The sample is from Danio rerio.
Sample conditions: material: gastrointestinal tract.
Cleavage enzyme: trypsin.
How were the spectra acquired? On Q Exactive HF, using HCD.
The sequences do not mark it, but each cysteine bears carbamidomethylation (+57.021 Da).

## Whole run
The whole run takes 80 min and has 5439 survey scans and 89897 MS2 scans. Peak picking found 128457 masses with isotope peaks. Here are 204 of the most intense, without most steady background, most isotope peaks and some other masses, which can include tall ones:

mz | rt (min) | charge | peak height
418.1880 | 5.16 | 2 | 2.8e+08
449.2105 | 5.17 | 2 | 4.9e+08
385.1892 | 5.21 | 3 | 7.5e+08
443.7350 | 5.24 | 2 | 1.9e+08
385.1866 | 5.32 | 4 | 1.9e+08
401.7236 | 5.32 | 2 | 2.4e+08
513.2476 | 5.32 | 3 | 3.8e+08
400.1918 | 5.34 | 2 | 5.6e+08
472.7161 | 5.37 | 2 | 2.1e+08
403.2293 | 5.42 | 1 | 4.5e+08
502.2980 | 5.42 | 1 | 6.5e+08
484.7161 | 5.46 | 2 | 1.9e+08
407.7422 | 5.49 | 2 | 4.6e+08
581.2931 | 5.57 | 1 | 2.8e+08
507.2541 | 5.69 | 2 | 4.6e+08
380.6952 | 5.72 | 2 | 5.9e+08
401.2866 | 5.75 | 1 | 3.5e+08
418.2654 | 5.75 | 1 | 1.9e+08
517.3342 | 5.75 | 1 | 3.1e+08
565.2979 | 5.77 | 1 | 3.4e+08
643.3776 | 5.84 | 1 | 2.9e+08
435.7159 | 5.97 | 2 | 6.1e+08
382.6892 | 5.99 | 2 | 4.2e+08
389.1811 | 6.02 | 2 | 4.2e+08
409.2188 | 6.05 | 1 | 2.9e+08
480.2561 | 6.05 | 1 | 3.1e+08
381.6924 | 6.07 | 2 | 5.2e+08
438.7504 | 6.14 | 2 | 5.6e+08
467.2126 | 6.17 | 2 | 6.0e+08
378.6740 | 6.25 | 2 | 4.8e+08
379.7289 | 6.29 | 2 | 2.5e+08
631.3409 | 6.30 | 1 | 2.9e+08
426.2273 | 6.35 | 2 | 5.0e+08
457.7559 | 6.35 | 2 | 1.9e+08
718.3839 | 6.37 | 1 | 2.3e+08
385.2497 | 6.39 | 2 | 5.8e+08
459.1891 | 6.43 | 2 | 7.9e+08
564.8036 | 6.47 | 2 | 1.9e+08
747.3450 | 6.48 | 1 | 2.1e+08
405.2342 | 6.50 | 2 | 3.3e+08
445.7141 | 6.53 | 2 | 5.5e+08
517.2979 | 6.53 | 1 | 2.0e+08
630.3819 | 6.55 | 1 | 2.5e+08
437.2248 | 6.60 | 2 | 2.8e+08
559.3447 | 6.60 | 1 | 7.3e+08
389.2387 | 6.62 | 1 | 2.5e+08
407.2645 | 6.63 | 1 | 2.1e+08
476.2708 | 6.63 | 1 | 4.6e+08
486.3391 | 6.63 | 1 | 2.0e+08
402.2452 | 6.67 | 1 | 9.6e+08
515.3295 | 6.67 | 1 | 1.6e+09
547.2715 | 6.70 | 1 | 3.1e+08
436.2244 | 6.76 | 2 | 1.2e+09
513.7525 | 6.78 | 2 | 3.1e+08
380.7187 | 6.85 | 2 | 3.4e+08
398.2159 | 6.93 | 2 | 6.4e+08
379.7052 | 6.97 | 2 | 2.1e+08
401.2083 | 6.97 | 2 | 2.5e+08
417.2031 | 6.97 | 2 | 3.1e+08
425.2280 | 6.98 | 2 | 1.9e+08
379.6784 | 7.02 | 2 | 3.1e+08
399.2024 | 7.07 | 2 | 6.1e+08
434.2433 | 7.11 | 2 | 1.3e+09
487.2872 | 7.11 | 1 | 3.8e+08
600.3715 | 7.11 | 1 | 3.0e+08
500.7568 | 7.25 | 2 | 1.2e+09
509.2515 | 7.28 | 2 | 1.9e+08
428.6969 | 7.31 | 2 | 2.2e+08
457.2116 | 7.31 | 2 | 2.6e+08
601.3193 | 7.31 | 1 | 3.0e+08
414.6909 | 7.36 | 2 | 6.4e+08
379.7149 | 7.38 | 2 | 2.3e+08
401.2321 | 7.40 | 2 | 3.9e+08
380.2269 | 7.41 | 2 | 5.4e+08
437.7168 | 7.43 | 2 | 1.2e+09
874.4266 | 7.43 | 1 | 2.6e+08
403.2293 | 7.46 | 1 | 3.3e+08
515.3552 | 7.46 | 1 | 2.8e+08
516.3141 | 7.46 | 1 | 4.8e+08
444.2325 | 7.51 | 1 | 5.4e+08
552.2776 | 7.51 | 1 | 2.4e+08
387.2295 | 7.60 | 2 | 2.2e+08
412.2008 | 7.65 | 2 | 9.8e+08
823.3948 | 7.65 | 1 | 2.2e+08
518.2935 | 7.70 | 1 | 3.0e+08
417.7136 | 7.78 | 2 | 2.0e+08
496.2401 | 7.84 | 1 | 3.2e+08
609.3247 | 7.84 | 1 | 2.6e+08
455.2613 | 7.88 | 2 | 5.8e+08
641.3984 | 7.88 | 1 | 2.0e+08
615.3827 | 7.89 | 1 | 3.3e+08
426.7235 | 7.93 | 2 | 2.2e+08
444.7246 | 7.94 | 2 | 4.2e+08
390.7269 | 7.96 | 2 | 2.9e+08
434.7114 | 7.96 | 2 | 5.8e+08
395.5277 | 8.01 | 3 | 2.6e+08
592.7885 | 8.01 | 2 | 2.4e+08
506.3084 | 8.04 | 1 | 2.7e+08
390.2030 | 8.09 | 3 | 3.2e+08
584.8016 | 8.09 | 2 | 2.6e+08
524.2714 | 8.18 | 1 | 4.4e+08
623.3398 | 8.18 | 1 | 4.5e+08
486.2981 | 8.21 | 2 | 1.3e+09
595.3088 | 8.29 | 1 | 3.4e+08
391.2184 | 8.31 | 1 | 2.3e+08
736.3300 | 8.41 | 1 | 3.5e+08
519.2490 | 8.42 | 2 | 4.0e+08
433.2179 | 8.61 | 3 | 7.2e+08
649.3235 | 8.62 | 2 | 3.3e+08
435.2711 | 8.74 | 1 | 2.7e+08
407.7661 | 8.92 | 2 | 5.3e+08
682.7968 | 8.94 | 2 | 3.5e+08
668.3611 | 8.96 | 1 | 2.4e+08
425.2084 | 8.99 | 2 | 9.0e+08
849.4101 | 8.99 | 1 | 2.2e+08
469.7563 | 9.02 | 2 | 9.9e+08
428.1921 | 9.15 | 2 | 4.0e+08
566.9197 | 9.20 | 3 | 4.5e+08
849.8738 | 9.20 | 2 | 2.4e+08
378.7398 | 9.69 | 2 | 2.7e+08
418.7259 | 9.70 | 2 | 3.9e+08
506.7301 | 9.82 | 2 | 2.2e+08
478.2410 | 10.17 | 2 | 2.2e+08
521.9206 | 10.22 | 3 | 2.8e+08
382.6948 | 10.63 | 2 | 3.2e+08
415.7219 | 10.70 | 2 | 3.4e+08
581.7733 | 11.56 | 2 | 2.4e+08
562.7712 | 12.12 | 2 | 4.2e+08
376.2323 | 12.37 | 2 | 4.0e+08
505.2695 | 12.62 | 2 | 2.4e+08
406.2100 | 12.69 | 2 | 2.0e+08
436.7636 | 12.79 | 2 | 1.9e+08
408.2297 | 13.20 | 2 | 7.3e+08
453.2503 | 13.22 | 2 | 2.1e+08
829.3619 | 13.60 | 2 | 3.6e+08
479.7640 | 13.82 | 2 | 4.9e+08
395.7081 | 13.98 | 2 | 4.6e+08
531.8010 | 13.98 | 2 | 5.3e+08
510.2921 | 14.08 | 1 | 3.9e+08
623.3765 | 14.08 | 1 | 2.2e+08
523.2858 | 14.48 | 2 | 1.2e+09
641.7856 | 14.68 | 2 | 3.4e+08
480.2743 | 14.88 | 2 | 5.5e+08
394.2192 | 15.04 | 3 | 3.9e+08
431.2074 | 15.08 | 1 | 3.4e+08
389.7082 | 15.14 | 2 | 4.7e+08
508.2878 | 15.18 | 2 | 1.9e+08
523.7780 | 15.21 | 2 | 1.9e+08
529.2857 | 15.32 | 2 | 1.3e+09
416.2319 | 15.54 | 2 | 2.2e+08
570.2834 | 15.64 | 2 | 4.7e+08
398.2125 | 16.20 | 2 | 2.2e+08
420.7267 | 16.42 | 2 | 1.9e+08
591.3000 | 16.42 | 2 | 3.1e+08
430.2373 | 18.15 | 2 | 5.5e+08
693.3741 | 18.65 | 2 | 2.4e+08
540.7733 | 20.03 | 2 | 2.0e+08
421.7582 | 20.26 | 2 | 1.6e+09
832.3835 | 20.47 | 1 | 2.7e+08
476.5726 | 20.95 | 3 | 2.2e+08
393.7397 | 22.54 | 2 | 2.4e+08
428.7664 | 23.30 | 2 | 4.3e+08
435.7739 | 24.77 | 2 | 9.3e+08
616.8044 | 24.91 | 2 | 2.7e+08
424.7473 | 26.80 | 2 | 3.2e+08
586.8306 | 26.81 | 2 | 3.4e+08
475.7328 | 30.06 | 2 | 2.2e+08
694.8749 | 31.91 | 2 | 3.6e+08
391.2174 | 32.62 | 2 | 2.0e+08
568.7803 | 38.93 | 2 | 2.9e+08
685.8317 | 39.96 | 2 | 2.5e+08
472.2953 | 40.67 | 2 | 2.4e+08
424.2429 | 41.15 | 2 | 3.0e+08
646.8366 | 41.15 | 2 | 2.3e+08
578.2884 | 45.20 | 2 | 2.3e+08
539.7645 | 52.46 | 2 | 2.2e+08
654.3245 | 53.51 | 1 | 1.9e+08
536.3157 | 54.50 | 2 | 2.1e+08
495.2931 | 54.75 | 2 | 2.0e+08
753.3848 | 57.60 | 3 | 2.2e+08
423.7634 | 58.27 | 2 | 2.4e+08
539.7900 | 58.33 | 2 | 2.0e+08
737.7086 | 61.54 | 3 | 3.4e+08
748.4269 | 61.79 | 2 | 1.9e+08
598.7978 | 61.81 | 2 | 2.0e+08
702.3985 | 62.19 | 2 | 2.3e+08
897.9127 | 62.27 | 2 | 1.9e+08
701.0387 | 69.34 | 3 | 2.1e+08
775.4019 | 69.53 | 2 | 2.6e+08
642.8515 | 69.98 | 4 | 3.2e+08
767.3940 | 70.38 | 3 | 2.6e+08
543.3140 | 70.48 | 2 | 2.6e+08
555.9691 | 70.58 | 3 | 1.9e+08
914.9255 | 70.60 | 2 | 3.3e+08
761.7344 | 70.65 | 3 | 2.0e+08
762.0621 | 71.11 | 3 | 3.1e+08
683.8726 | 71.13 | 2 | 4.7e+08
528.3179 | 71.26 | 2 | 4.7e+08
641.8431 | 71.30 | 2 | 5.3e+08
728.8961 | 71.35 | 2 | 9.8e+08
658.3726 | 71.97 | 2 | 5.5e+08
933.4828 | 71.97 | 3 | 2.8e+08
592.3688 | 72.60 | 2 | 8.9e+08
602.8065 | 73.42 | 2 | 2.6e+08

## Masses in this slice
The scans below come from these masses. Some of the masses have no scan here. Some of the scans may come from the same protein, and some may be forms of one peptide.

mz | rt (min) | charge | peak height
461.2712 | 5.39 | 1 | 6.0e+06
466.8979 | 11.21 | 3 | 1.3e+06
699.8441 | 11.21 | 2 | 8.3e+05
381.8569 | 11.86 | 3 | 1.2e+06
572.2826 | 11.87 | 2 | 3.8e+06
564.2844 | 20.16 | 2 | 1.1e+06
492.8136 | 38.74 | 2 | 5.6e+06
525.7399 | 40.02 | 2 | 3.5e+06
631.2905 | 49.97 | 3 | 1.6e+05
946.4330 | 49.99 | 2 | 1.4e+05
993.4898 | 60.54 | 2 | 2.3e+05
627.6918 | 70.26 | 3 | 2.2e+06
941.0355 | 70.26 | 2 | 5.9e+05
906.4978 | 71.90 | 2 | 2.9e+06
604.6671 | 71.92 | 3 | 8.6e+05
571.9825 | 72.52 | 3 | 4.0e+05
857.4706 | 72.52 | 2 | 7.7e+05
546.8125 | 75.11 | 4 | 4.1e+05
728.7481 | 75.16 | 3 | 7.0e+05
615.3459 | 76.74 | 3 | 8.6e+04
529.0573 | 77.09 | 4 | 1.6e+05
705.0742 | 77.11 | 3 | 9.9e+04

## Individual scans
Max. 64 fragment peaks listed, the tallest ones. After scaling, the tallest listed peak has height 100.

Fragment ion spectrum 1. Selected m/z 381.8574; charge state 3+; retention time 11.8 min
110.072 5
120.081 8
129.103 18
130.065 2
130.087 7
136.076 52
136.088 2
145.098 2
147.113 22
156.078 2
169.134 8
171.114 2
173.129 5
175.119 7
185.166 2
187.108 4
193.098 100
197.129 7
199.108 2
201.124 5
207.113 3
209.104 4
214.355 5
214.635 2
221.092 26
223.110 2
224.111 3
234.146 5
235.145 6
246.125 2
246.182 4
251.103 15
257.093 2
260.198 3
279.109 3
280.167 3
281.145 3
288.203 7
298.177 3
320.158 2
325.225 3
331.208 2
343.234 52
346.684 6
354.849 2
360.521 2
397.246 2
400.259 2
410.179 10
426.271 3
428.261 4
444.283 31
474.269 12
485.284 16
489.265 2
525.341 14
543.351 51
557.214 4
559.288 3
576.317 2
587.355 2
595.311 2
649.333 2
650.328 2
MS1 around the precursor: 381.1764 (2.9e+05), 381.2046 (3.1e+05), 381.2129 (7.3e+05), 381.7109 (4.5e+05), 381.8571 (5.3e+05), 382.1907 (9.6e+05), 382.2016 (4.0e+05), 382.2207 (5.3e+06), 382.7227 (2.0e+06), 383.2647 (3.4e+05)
Interpreted peaks: 110.07 (immonium H) | 175.12 (y1) | 209.10 (b2) | 279.11 (b5²⁺) | 288.20 (y2) | 410.18 (b4) | 474.27 (y4) | 557.21 (b5) | 587.36 (y5)
Match: HASNM[+15.9949]LGELR (prob. 0.90)
Source protein: Vacuolar protein sorting-associated protein 35 (vps35, Q6ZM34)

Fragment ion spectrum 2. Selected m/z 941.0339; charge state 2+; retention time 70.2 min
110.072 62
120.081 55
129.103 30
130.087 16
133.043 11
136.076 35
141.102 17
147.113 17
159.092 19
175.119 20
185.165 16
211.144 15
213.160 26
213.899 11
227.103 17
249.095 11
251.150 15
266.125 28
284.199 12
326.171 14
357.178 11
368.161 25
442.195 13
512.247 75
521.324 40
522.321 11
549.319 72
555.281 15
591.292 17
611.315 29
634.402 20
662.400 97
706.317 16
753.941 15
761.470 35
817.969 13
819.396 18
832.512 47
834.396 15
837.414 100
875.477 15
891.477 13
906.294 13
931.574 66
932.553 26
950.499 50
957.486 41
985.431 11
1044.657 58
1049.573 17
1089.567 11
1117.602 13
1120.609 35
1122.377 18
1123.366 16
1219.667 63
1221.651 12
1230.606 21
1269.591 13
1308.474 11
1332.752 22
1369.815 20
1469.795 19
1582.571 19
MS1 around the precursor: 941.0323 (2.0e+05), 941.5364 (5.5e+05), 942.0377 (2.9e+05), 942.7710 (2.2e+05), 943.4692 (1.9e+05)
Interpreted peaks: 110.07 (immonium H) | 185.17 (a2) | 211.14 (int. LP) | 213.16 (b2) | 227.10 (int. PE) | 251.15 (int. HI) | 266.13 (int. QH) | 284.20 (b3) | 326.17 (int. PEV) | 357.18 (y3-H2O) | 512.25 (y4) | 521.32 (a5) | 549.32 (b5) | 591.29 (int. PEVHQ) | 611.32 (y5) | 634.40 (a6) | 662.40 (b6) | 706.32 (int. PEVHQD) | 753.94 (b14²⁺) | 761.47 (b7) | 817.97 (b15²⁺) | 819.40 (y7-H2O) | 832.51 (b8) | 837.41 (y7) | 875.48 (b16²⁺) | 931.57 (b9) | 950.50 (y8) | 1044.66 (b10) | 1049.57 (y9) | 1120.61 (y10) | 1219.67 (y11) | 1332.75 (y12) | 1369.82 (b13) | 1469.80 (y13)
Match: VLAQHIVAVLPEVHQDL (prob. 0.99)
Source protein: N-acetyl-D-glucosamine kinase (nagk, A0A0R4IUJ5)

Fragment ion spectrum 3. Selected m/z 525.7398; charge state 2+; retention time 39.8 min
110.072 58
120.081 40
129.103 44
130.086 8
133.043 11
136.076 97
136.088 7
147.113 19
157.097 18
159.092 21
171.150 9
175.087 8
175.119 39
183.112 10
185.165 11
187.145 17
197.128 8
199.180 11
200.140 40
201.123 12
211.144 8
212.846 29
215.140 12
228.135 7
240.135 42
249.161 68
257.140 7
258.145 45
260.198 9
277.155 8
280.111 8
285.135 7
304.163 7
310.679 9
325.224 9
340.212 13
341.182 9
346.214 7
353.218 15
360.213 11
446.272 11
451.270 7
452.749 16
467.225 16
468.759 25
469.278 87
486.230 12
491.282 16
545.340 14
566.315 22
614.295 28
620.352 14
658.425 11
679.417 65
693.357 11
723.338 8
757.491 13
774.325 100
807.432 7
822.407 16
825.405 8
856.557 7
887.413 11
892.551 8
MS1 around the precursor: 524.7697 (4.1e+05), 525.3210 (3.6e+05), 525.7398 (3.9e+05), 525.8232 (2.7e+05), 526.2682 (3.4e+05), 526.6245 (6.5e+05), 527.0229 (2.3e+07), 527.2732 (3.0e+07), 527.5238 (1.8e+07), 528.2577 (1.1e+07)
Interpreted peaks: 120.08 (immonium F) | 133.04 (immonium C(cam)) | 136.08 (immonium Y) | 175.12 (y1) | 249.16 (a2) | 277.16 (b2) | 304.16 (y2) | 467.23 (y3) | 614.30 (y4) | 774.33 (y5) | 887.41 (y6)
Match: YICFYER (prob. 0.99)
Source protein: Vacuolar protein sorting-associated protein 35 (vps35, Q6ZM34)

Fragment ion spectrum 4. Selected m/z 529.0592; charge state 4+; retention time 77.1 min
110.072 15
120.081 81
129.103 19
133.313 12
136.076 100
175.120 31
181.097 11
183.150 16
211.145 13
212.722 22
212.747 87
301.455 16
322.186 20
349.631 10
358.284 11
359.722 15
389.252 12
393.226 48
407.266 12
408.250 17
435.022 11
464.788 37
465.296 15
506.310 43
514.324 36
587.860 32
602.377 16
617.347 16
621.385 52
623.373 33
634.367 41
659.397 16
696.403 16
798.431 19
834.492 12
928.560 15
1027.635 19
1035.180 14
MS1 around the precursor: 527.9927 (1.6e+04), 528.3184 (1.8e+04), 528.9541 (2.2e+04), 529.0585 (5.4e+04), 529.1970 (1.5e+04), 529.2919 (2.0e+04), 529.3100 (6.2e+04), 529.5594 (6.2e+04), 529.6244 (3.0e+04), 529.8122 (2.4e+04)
Interpreted peaks: 110.07 (immonium H) | 120.08 (immonium F) | 136.08 (immonium Y) | 175.12 (y1) | 183.15 (int. LP-CO) | 211.15 (int. LP) | 322.19 (y2) | 359.72 (b6²⁺) | 393.23 (y3) | 407.27 (int. PPLV) | 408.25 (b7²⁺) | 464.79 (b8²⁺) | 506.31 (y4) | 514.32 (b9²⁺) | 587.86 (b10²⁺) | 617.35 (y5-NH3) | 621.39 (b5) | 623.37 (b11²⁺) | 634.37 (y5) | 928.56 (b8) | 1027.64 (b9)
Match: IRHTLPPLVFAAYQLAFR (prob. 0.99)
Source protein: Vacuolar protein sorting-associated protein 35 (vps35, Q6ZM34)

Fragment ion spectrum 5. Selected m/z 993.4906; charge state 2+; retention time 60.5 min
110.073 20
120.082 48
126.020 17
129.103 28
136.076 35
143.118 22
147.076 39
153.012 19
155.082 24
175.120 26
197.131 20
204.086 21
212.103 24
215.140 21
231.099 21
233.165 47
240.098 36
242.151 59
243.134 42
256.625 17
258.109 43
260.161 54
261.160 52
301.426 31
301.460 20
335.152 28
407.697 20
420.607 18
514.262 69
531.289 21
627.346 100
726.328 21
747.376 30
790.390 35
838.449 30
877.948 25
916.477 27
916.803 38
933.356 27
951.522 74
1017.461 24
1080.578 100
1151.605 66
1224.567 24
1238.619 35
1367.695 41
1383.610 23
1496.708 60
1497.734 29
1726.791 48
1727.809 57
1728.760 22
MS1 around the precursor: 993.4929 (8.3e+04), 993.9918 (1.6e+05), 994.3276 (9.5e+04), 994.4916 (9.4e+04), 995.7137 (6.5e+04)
Interpreted peaks: 212.10 (int. PN) | 231.10 (int. ET) | 240.10 (int. EQ-H2O) | 242.15 (y2-H2O) | 243.13 (y2-NH3) | 258.11 (int. EQ) | 260.16 (y2) | 514.26 (b4) | 627.35 (b5) | 790.39 (b14-H2O²⁺) | 838.45 (b7) | 951.52 (b8) | 1080.58 (b9) | 1151.61 (b10) | 1238.62 (b11) | 1367.70 (b12) | 1496.71 (b13) | 1726.79 (b15) | 1727.81 (b15 isotope)
Match: IREDLPNLEASEETEQI (prob. 0.99)
Source protein: Vacuolar protein sorting-associated protein 35 (vps35, Q6ZM34)

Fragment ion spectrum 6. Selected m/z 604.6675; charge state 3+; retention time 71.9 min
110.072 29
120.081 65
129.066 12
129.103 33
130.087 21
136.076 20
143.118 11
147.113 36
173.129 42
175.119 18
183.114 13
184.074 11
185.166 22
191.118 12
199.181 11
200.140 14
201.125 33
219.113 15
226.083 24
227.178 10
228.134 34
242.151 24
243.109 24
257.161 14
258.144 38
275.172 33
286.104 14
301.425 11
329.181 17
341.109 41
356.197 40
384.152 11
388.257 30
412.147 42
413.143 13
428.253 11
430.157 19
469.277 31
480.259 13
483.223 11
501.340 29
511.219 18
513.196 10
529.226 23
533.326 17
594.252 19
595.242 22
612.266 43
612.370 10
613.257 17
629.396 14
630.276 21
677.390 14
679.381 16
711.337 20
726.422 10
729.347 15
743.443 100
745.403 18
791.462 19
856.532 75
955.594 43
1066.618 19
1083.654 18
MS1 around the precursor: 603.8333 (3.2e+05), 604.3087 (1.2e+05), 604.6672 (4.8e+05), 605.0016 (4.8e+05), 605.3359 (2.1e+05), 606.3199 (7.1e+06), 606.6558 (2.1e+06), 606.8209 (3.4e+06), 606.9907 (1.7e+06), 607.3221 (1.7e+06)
Interpreted peaks: 129.10 (y1-H2O) | 130.09 (y1-NH3) | 147.11 (y1) | 173.13 (int. VT-CO) | 183.11 (int. VT-H2O) | 199.18 (int. LI-CO) | 200.14 (int. VQ-CO) | 201.13 (int. VT) | 226.08 (b2-H2O) | 227.18 (int. LI) | 228.13 (int. VQ) | 242.15 (int. QL) | 243.11 (int. NQ) | 257.16 (y2-H2O) | 258.14 (y2-NH3) | 275.17 (y2) | 329.18 (int. TVQ) | 341.11 (b3-H2O) | 388.26 (y3) | 412.15 (b4-H2O) | 428.25 (int. VTVQ) | 430.16 (b4) | 469.28 (int. LNQL) | 501.34 (y4) | 511.22 (b5-H2O) | 529.23 (b5) | 612.27 (b6-H2O) | 612.37 (y5-NH3) | 629.40 (y5) | 630.28 (b6) | 711.34 (b7-H2O) | 726.42 (y6-NH3) | 729.35 (b7) | 743.44 (y6) | 856.53 (y7) | 955.59 (y8) | 1066.62 (y9-NH3) | 1083.65 (y9)
Match: ENDAVTVQVLNQLIQK (prob. 0.99)
Source protein: Vacuolar protein sorting-associated protein 35 (vps35, Q6ZM34)

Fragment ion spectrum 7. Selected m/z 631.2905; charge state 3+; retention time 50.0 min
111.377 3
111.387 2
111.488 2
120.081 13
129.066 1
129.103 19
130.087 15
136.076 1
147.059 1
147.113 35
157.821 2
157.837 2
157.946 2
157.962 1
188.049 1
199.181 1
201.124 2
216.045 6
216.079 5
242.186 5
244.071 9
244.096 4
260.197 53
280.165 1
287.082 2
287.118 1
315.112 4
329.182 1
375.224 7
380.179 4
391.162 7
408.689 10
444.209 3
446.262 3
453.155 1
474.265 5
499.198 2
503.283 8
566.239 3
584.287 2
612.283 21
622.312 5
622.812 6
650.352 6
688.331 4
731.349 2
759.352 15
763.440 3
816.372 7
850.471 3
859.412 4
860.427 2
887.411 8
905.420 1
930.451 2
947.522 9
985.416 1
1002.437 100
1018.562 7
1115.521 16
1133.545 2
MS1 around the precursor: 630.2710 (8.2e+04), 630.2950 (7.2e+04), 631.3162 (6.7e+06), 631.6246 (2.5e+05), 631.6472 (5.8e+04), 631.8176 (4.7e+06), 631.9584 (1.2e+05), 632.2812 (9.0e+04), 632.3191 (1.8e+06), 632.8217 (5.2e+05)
Interpreted peaks: 120.08 (immonium F) | 136.08 (immonium Y) | 816.37 (b15-H2O²⁺) | 930.45 (b9-H2O)
Match: SGFTQVLSQAQSHDYSH (prob. 0.50) / QSEQGAM[+15.9949]EHYLGAQQAK (prob. 0.15) / other (prob. 0.35)
Another sequence also explains some of the peaks.
Source protein: N-acetyl-D-glucosamine kinase (nagk, A0A0R4IUJ5), if the peptide is right

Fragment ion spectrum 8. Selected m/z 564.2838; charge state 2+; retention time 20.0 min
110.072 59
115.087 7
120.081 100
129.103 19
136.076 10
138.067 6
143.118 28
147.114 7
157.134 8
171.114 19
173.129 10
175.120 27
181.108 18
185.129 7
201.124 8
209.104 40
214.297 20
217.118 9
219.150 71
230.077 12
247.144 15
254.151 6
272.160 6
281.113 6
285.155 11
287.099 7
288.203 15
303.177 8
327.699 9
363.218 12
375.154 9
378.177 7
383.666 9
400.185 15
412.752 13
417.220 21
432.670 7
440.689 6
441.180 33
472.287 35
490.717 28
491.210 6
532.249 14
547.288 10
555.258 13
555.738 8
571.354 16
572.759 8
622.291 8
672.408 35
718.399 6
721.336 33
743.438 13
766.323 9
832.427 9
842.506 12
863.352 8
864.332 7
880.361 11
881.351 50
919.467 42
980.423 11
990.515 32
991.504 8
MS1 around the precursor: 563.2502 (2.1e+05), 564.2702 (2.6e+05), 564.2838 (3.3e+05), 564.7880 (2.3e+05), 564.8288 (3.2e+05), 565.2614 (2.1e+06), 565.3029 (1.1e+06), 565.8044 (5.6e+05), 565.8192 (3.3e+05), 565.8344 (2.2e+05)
Against scan 1, the neutral mass is about 16.00 Da lighter. Recurring here: that scan's b2, y1 and y2.
Interpreted peaks: 110.07 (immonium H) | 175.12 (y1) | 181.11 (a2) | 209.10 (b2) | 288.20 (y2) | 718.40 (y6) | 832.43 (y7) | 919.47 (y8) | 990.52 (y9)
Match: HASNMLGELR (prob. 0.99)
Source protein: Vacuolar protein sorting-associated protein 35 (vps35, Q6ZM34)

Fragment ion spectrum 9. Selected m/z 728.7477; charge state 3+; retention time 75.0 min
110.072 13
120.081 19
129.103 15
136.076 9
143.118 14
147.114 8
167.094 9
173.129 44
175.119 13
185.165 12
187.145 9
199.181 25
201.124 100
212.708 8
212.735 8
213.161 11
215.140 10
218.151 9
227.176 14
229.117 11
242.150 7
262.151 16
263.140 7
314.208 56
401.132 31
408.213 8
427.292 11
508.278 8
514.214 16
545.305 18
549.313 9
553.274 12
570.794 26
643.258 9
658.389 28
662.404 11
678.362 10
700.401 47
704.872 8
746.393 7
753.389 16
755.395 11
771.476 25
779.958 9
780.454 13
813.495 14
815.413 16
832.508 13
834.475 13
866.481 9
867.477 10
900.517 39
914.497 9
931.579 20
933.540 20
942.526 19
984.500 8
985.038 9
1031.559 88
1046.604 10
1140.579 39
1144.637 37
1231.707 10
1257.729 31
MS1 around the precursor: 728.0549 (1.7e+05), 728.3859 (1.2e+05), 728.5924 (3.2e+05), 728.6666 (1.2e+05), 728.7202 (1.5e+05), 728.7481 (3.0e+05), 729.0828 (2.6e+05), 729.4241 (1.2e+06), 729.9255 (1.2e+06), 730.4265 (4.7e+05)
Compared with scan 2, this peptide measures about 303.17 Da heavier. Shared peaks include scan 2's b2, b5, b6, b8 and b9. Moved by the same mass: that scan's y4 to 815.41 (y6 here), y5 to 914.50 (y7 here), y7 to 1140.58 (y9 here).
Interpreted peaks: 110.07 (immonium H) | 120.08 (immonium F) | 175.12 (y1) | 185.17 (a2) | 213.16 (b2) | 408.21 (y6²⁺) | 549.31 (b5) | 570.79 (y9²⁺) | 662.40 (b6) | 678.36 (y5) | 815.41 (y6) | 832.51 (b8) | 866.48 (b16-H2O²⁺) | 914.50 (y7) | 931.58 (b9) | 942.53 (y16-NH3²⁺) | 1140.58 (y9)
Match: VLAQHIVAVLPEVHQDLFR (prob. 0.99)
Source protein: N-acetyl-D-glucosamine kinase (nagk, A0A0R4IUJ5)
Probable second peptide in the scan: TVLIMELINNVAK, 2+, precursor 729.43. Ions: 147.11 (y1) | 201.12 (b2) | 218.15 (y2) | 314.21 (b3) | 427.29 (b4) | 545.31 (y5) | 658.39 (y6) | 771.48 (y7) | 900.52 (y8) | 1031.56 (y9) | 1144.64 (y10) | 1257.73 (y11)

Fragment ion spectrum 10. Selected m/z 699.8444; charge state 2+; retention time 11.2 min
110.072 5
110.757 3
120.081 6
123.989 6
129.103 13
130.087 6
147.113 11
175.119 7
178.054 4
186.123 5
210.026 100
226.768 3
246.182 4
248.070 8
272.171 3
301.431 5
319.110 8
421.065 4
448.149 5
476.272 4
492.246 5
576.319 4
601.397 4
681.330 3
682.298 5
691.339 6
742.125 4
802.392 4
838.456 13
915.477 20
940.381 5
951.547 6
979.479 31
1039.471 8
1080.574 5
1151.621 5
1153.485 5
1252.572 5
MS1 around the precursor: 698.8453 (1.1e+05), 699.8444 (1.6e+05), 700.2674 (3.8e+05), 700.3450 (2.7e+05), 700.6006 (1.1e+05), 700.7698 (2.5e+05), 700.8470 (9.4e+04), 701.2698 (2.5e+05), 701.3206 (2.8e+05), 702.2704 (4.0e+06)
Interpreted peaks: 110.07 (immonium H) | 129.10 (y1-H2O) | 130.09 (y1-NH3) | 147.11 (y1) | 246.18 (y2) | 248.07 (b2) | 319.11 (b3) | 448.15 (b4) | 476.27 (y8²⁺) | 576.32 (y10²⁺) | 691.34 (precursor-NH3²⁺) | 838.46 (y7) | 940.38 (b8) | 951.55 (y8) | 1039.47 (b9) | 1080.57 (y9) | 1151.62 (y10) | 1153.49 (b10) | 1252.57 (b11)
Match: SCAELHQNVNVK (prob. 0.99)
Source protein: Vacuolar protein sorting-associated protein 35 (vps35, Q6ZM34)

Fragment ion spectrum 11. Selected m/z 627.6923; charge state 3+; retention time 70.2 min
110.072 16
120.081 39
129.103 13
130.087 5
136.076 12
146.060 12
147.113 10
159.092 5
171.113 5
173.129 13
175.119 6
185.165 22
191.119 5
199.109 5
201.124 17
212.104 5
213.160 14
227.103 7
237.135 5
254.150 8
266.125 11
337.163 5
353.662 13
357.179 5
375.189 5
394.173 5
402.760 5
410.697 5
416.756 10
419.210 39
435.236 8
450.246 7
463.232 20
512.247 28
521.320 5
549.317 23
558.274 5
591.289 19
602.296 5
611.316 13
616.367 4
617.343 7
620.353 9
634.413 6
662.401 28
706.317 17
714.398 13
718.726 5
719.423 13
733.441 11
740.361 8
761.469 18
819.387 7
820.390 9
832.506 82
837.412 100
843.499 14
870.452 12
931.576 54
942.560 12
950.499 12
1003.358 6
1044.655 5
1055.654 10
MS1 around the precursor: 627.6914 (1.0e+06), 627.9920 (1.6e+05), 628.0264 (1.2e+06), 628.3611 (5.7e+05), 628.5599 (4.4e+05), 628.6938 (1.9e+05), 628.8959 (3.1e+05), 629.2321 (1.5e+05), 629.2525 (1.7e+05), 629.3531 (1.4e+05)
The same neutral mass as scan 2, at another charge and at about the same time. Shared peaks include scan 2's b7, b8, b9, b10, y4, y5, y7 and y8.
Interpreted peaks: 110.07 (immonium H) | 171.11 (int. VA) | 185.17 (a2) | 199.11 (int. PE-CO) | 213.16 (b2) | 227.10 (int. PE) | 237.14 (int. VH) | 266.13 (int. QH) | 337.16 (int. AQH) | 357.18 (y3-H2O) | 375.19 (y3) | 410.70 (y7-NH3²⁺) | 416.76 (b8²⁺) | 419.21 (y7²⁺) | 450.25 (int. LAQH) | 463.23 (int. PEVH) | 512.25 (y4) | 521.32 (a5) | 549.32 (b5) | 591.29 (int. PEVHQ) | 611.32 (y5) | 662.40 (b6) | 706.32 (int. PEVHQD) | 740.36 (y6) | 761.47 (b7) | 820.39 (y7-NH3) | 832.51 (b8) | 837.41 (y7) | 931.58 (b9) | 950.50 (y8) | 1044.66 (b10)
Match: VLAQHIVAVLPEVHQDL (prob. 0.99)
Source protein: N-acetyl-D-glucosamine kinase (nagk, A0A0R4IUJ5)

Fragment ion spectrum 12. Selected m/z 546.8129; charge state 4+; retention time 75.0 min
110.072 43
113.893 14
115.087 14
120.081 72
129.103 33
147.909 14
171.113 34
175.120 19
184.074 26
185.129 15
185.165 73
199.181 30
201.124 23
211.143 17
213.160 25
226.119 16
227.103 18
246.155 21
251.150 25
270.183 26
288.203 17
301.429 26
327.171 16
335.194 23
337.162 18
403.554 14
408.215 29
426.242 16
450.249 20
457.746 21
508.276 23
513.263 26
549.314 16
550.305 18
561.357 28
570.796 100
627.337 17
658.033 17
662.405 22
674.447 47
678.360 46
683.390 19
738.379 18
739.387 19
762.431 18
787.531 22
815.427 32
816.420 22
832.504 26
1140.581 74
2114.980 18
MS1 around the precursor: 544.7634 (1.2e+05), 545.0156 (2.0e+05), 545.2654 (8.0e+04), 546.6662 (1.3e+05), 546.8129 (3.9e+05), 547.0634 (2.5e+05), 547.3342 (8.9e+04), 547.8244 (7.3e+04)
Same neutral mass as scan 9, at another charge and at about the same time. The peaks in common include scan 9's b6, b8, y1, y5, y6, y6²⁺, y9 and y9²⁺.
Interpreted peaks: 110.07 (immonium H) | 120.08 (immonium F) | 171.11 (int. VA) | 175.12 (y1) | 185.13 (int. LA) | 185.17 (a2) | 211.14 (int. LP) | 213.16 (b2) | 227.10 (int. PE) | 251.15 (int. HI) | 270.18 (int. VAV) | 337.16 (int. AQH) | 408.22 (y6²⁺) | 450.25 (int. LAQH) | 457.75 (y7²⁺) | 508.28 (y13³⁺) | 513.26 (y8-H2O²⁺) | 549.31 (b5) | 550.31 (y4) | 570.80 (y9²⁺) | 627.34 (y10²⁺) | 658.03 (y17³⁺) | 662.41 (b6) | 678.36 (y5) | 815.43 (y6) | 832.50 (b8) | 1140.58 (y9)
Match: VLAQHIVAVLPEVHQDLFR (prob. 0.99)
Source protein: N-acetyl-D-glucosamine kinase (nagk, A0A0R4IUJ5)

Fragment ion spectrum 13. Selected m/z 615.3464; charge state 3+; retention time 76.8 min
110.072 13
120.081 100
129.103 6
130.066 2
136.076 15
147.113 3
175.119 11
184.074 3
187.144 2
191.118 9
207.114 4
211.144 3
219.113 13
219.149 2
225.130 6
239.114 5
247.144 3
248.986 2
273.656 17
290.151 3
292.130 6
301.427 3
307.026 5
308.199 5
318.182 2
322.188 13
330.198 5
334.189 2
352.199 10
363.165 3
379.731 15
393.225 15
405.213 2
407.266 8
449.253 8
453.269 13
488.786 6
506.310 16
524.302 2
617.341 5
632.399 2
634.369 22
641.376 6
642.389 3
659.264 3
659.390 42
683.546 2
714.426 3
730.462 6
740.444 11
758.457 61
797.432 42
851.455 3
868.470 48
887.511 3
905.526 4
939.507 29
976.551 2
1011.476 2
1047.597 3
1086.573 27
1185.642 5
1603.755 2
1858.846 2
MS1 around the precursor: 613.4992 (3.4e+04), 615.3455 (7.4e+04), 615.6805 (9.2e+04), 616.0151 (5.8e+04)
Against scan 4, the neutral mass is about 269.19 Da lighter. Shared peaks include that scan's y1, y2, y3, y4 and y5. Moved by the same mass, divided by the ion's charge: scan 4's b5 to 352.20 (b3 here), b6²⁺ to 225.13 (b4²⁺ here), b7²⁺ to 273.66 (b5²⁺ here), b8²⁺ to 330.20 (b6²⁺ here), b9 to 758.46 (b7 here).
Interpreted peaks: 110.07 (immonium H) | 120.08 (immonium F) | 136.08 (immonium Y) | 175.12 (y1) | 191.12 (int. FA-CO) | 211.14 (int. LP) | 219.11 (int. FA) | 219.15 (int. VF-CO) | 225.13 (b4²⁺) | 239.11 (b2) | 247.14 (int. VF) | 273.66 (b5²⁺) | 290.15 (int. FAA) | 292.13 (int. YQ) | 308.20 (int. LPP) | 318.18 (int. VFA) | 322.19 (y2) | 330.20 (b6²⁺) | 334.19 (b3-H2O) | 352.20 (b3) | 363.17 (int. AYQ) | 379.73 (b7²⁺) | 393.23 (y3) | 405.21 (int. YQL) | 407.27 (int. PPLV) | 449.25 (b4) | 453.27 (b8²⁺) | 488.79 (b9²⁺) | 506.31 (y4) | 524.30 (b10²⁺) | 617.34 (y5-NH3) | 634.37 (y5) | 641.38 (b6-H2O) | 659.39 (b6) | 730.46 (a7) | 740.44 (b7-H2O) | 758.46 (b7) | 797.43 (y6) | 868.47 (y7) | 887.51 (b8-H2O) | 905.53 (b8) | 939.51 (y8) | 1047.60 (b10) | 1086.57 (y9) | 1185.64 (y10)
Match: HTLPPLVFAAYQLAFR (prob. 0.99)
Source protein: Vacuolar protein sorting-associated protein 35 (vps35, Q6ZM34)

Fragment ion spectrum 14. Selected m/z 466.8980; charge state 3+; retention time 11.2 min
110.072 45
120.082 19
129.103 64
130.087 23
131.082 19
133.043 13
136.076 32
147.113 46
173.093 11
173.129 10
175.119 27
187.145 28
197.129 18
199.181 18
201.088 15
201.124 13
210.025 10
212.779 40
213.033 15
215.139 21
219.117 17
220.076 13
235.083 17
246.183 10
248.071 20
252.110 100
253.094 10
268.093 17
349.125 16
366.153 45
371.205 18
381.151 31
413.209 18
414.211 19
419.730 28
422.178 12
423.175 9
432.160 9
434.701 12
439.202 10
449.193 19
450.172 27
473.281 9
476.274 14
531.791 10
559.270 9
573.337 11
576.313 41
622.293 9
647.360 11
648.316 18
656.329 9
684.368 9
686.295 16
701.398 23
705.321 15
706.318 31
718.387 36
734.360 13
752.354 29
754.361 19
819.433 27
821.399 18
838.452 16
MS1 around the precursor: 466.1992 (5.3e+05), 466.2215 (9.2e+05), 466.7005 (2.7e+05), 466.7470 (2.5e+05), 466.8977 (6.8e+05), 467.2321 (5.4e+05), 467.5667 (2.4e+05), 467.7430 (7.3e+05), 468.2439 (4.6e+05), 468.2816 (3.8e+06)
The same neutral mass as scan 10, in a different charge state and at about the same time. Shared peaks include scan 10's b2, y1, y2, y7, y8²⁺ and y10²⁺.
Interpreted peaks: 110.07 (immonium H) | 129.10 (y1-H2O) | 130.09 (y1-NH3) | 133.04 (immonium C(cam)) | 147.11 (y1) | 220.08 (a2) | 246.18 (y2) | 248.07 (b2) | 419.73 (y7²⁺) | 476.27 (y8²⁺) | 531.79 (y9-H2O²⁺) | 573.34 (y5) | 576.31 (y10²⁺) | 656.33 (y11²⁺) | 684.37 (y6-NH3) | 701.40 (y6) | 838.45 (y7)
Match: SCAELHQNVNVK (prob. 0.99)
Source protein: Vacuolar protein sorting-associated protein 35 (vps35, Q6ZM34)

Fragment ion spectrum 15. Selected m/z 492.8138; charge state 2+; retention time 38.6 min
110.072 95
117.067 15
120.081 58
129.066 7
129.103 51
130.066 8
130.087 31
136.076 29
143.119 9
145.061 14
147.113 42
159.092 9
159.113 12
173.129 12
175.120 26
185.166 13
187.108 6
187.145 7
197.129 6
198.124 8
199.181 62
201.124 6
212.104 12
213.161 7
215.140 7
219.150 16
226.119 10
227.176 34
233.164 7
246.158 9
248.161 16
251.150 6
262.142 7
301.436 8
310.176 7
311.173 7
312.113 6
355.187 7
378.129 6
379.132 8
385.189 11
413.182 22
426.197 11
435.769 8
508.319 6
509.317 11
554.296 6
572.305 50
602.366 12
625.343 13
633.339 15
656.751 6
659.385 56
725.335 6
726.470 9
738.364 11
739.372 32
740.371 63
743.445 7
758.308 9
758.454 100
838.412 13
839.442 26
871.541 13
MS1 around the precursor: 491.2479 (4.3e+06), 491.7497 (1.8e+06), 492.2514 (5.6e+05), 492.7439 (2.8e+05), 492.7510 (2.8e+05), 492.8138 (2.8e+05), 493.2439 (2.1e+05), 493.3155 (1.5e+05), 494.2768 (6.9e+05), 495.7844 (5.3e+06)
Interpreted peaks: 175.12 (y1) | 199.18 (a2) | 227.18 (b2) | 602.37 (y5) | 659.39 (y6) | 758.45 (y7) | 871.54 (y8)
Match: ILVGTNLVR (prob. 0.85) / other (prob. 0.15)
Source protein: Vacuolar protein sorting-associated protein 35 (vps35, Q6ZM34)

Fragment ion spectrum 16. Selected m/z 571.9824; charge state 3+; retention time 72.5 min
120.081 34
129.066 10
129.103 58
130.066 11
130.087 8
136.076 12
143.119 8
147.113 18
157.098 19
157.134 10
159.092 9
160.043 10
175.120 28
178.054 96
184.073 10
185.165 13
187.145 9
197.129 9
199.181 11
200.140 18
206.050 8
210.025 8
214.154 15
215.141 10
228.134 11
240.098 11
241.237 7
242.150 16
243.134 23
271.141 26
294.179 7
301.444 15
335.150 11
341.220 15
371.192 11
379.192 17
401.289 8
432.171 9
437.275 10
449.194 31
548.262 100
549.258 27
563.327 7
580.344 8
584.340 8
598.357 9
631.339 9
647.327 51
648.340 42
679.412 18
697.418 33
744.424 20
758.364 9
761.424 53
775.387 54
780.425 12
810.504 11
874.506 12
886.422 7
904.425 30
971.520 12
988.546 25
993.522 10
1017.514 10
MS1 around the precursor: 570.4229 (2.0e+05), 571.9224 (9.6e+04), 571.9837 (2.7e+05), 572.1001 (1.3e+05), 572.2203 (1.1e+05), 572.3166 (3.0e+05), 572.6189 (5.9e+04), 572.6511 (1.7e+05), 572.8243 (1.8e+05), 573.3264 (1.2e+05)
Interpreted peaks: 175.12 (y1) | 214.15 (a2) | 242.15 (b2) | 335.15 (y2) | 341.22 (b3) | 371.19 (int. LEQ) | 432.17 (y3-NH3) | 437.28 (b4-NH3) | 449.19 (y3) | 548.26 (y4) | 580.34 (b6-H2O) | 598.36 (b6) | 647.33 (y5) | 679.41 (b7-H2O) | 697.42 (b7) | 758.36 (y6-NH3) | 775.39 (y6) | 810.50 (b8) | 886.42 (y7-H2O) | 904.43 (y7) | 1017.51 (y8)
Match: QIVLSGVLEQVVNCR (prob. 0.99)
Source protein: Vacuolar protein sorting-associated protein 35 (vps35, Q6ZM34)

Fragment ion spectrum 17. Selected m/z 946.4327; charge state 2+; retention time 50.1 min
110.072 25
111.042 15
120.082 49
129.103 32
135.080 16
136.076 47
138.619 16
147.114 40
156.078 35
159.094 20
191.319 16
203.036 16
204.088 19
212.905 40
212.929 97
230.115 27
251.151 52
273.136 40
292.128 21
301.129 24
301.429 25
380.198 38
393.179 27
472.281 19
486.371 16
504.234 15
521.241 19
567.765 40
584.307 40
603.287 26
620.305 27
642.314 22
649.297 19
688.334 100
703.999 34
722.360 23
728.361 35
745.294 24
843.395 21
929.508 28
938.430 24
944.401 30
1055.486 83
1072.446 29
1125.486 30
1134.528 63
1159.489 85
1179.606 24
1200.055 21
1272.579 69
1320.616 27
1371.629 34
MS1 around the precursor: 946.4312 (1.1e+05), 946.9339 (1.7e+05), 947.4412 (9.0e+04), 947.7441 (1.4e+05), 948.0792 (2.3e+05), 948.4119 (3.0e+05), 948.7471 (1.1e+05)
Interpreted peaks: 110.07 (immonium H) | 120.08 (immonium F) | 136.08 (immonium Y) | 156.08 (y1) | 292.13 (b3) | 393.18 (b4) | 521.24 (b5) | 603.29 (b6-NH3) | 620.31 (b6) | 745.29 (y6) | 944.40 (y8) | 1072.45 (y9) | 1159.49 (y10) | 1272.58 (y11) | 1371.63 (y12)
Match: SGFTQVLSQAQSHDYSH (prob. 0.99)
Source protein: N-acetyl-D-glucosamine kinase (nagk, A0A0R4IUJ5)

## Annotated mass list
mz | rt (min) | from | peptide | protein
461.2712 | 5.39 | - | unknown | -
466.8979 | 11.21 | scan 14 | SCAELHQNVNVK | vps35
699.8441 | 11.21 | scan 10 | SCAELHQNVNVK | vps35
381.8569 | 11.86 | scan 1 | HASNM[+15.9949]LGELR | vps35
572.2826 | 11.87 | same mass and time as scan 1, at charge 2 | HASNM[+15.9949]LGELR | vps35
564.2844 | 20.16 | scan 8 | HASNMLGELR | vps35
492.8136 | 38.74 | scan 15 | ILVGTNLVR | vps35
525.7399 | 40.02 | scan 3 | YICFYER | vps35
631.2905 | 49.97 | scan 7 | SGFTQVLSQAQSHDYSH (uncertain) | nagk, if the peptide is right
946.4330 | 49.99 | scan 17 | SGFTQVLSQAQSHDYSH | nagk
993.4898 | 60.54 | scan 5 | IREDLPNLEASEETEQI | vps35
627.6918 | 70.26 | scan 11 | VLAQHIVAVLPEVHQDL | nagk
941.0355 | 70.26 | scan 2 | VLAQHIVAVLPEVHQDL | nagk
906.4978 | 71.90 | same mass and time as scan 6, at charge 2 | ENDAVTVQVLNQLIQK | vps35
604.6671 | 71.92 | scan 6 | ENDAVTVQVLNQLIQK | vps35
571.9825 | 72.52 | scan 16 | QIVLSGVLEQVVNCR | vps35
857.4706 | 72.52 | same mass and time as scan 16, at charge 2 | QIVLSGVLEQVVNCR | vps35
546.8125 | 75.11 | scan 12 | VLAQHIVAVLPEVHQDLFR | nagk
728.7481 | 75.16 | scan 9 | VLAQHIVAVLPEVHQDLFR | nagk
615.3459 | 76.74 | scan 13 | HTLPPLVFAAYQLAFR | vps35
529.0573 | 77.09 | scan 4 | IRHTLPPLVFAAYQLAFR | vps35
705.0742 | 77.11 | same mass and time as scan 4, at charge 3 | IRHTLPPLVFAAYQLAFR | vps35

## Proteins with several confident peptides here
- Scans 1, 3, 4, 5, 6, 8, 10, 13, 14, 15 and 16: 9 peptides of Vacuolar protein sorting-associated protein 35 (vps35, Q6ZM34). These scans cover residues 80-89, 253-261, 275-289, 320-331, 560-577 and 762-801 of its 831 residues.
- Scans 2, 9, 11, 12 and 17: 3 peptides of N-acetyl-D-glucosamine kinase (nagk, A0A0R4IUJ5). These scans cover residues 241-259 and 281-297 of its 344 residues. Scan 7 may belong here too.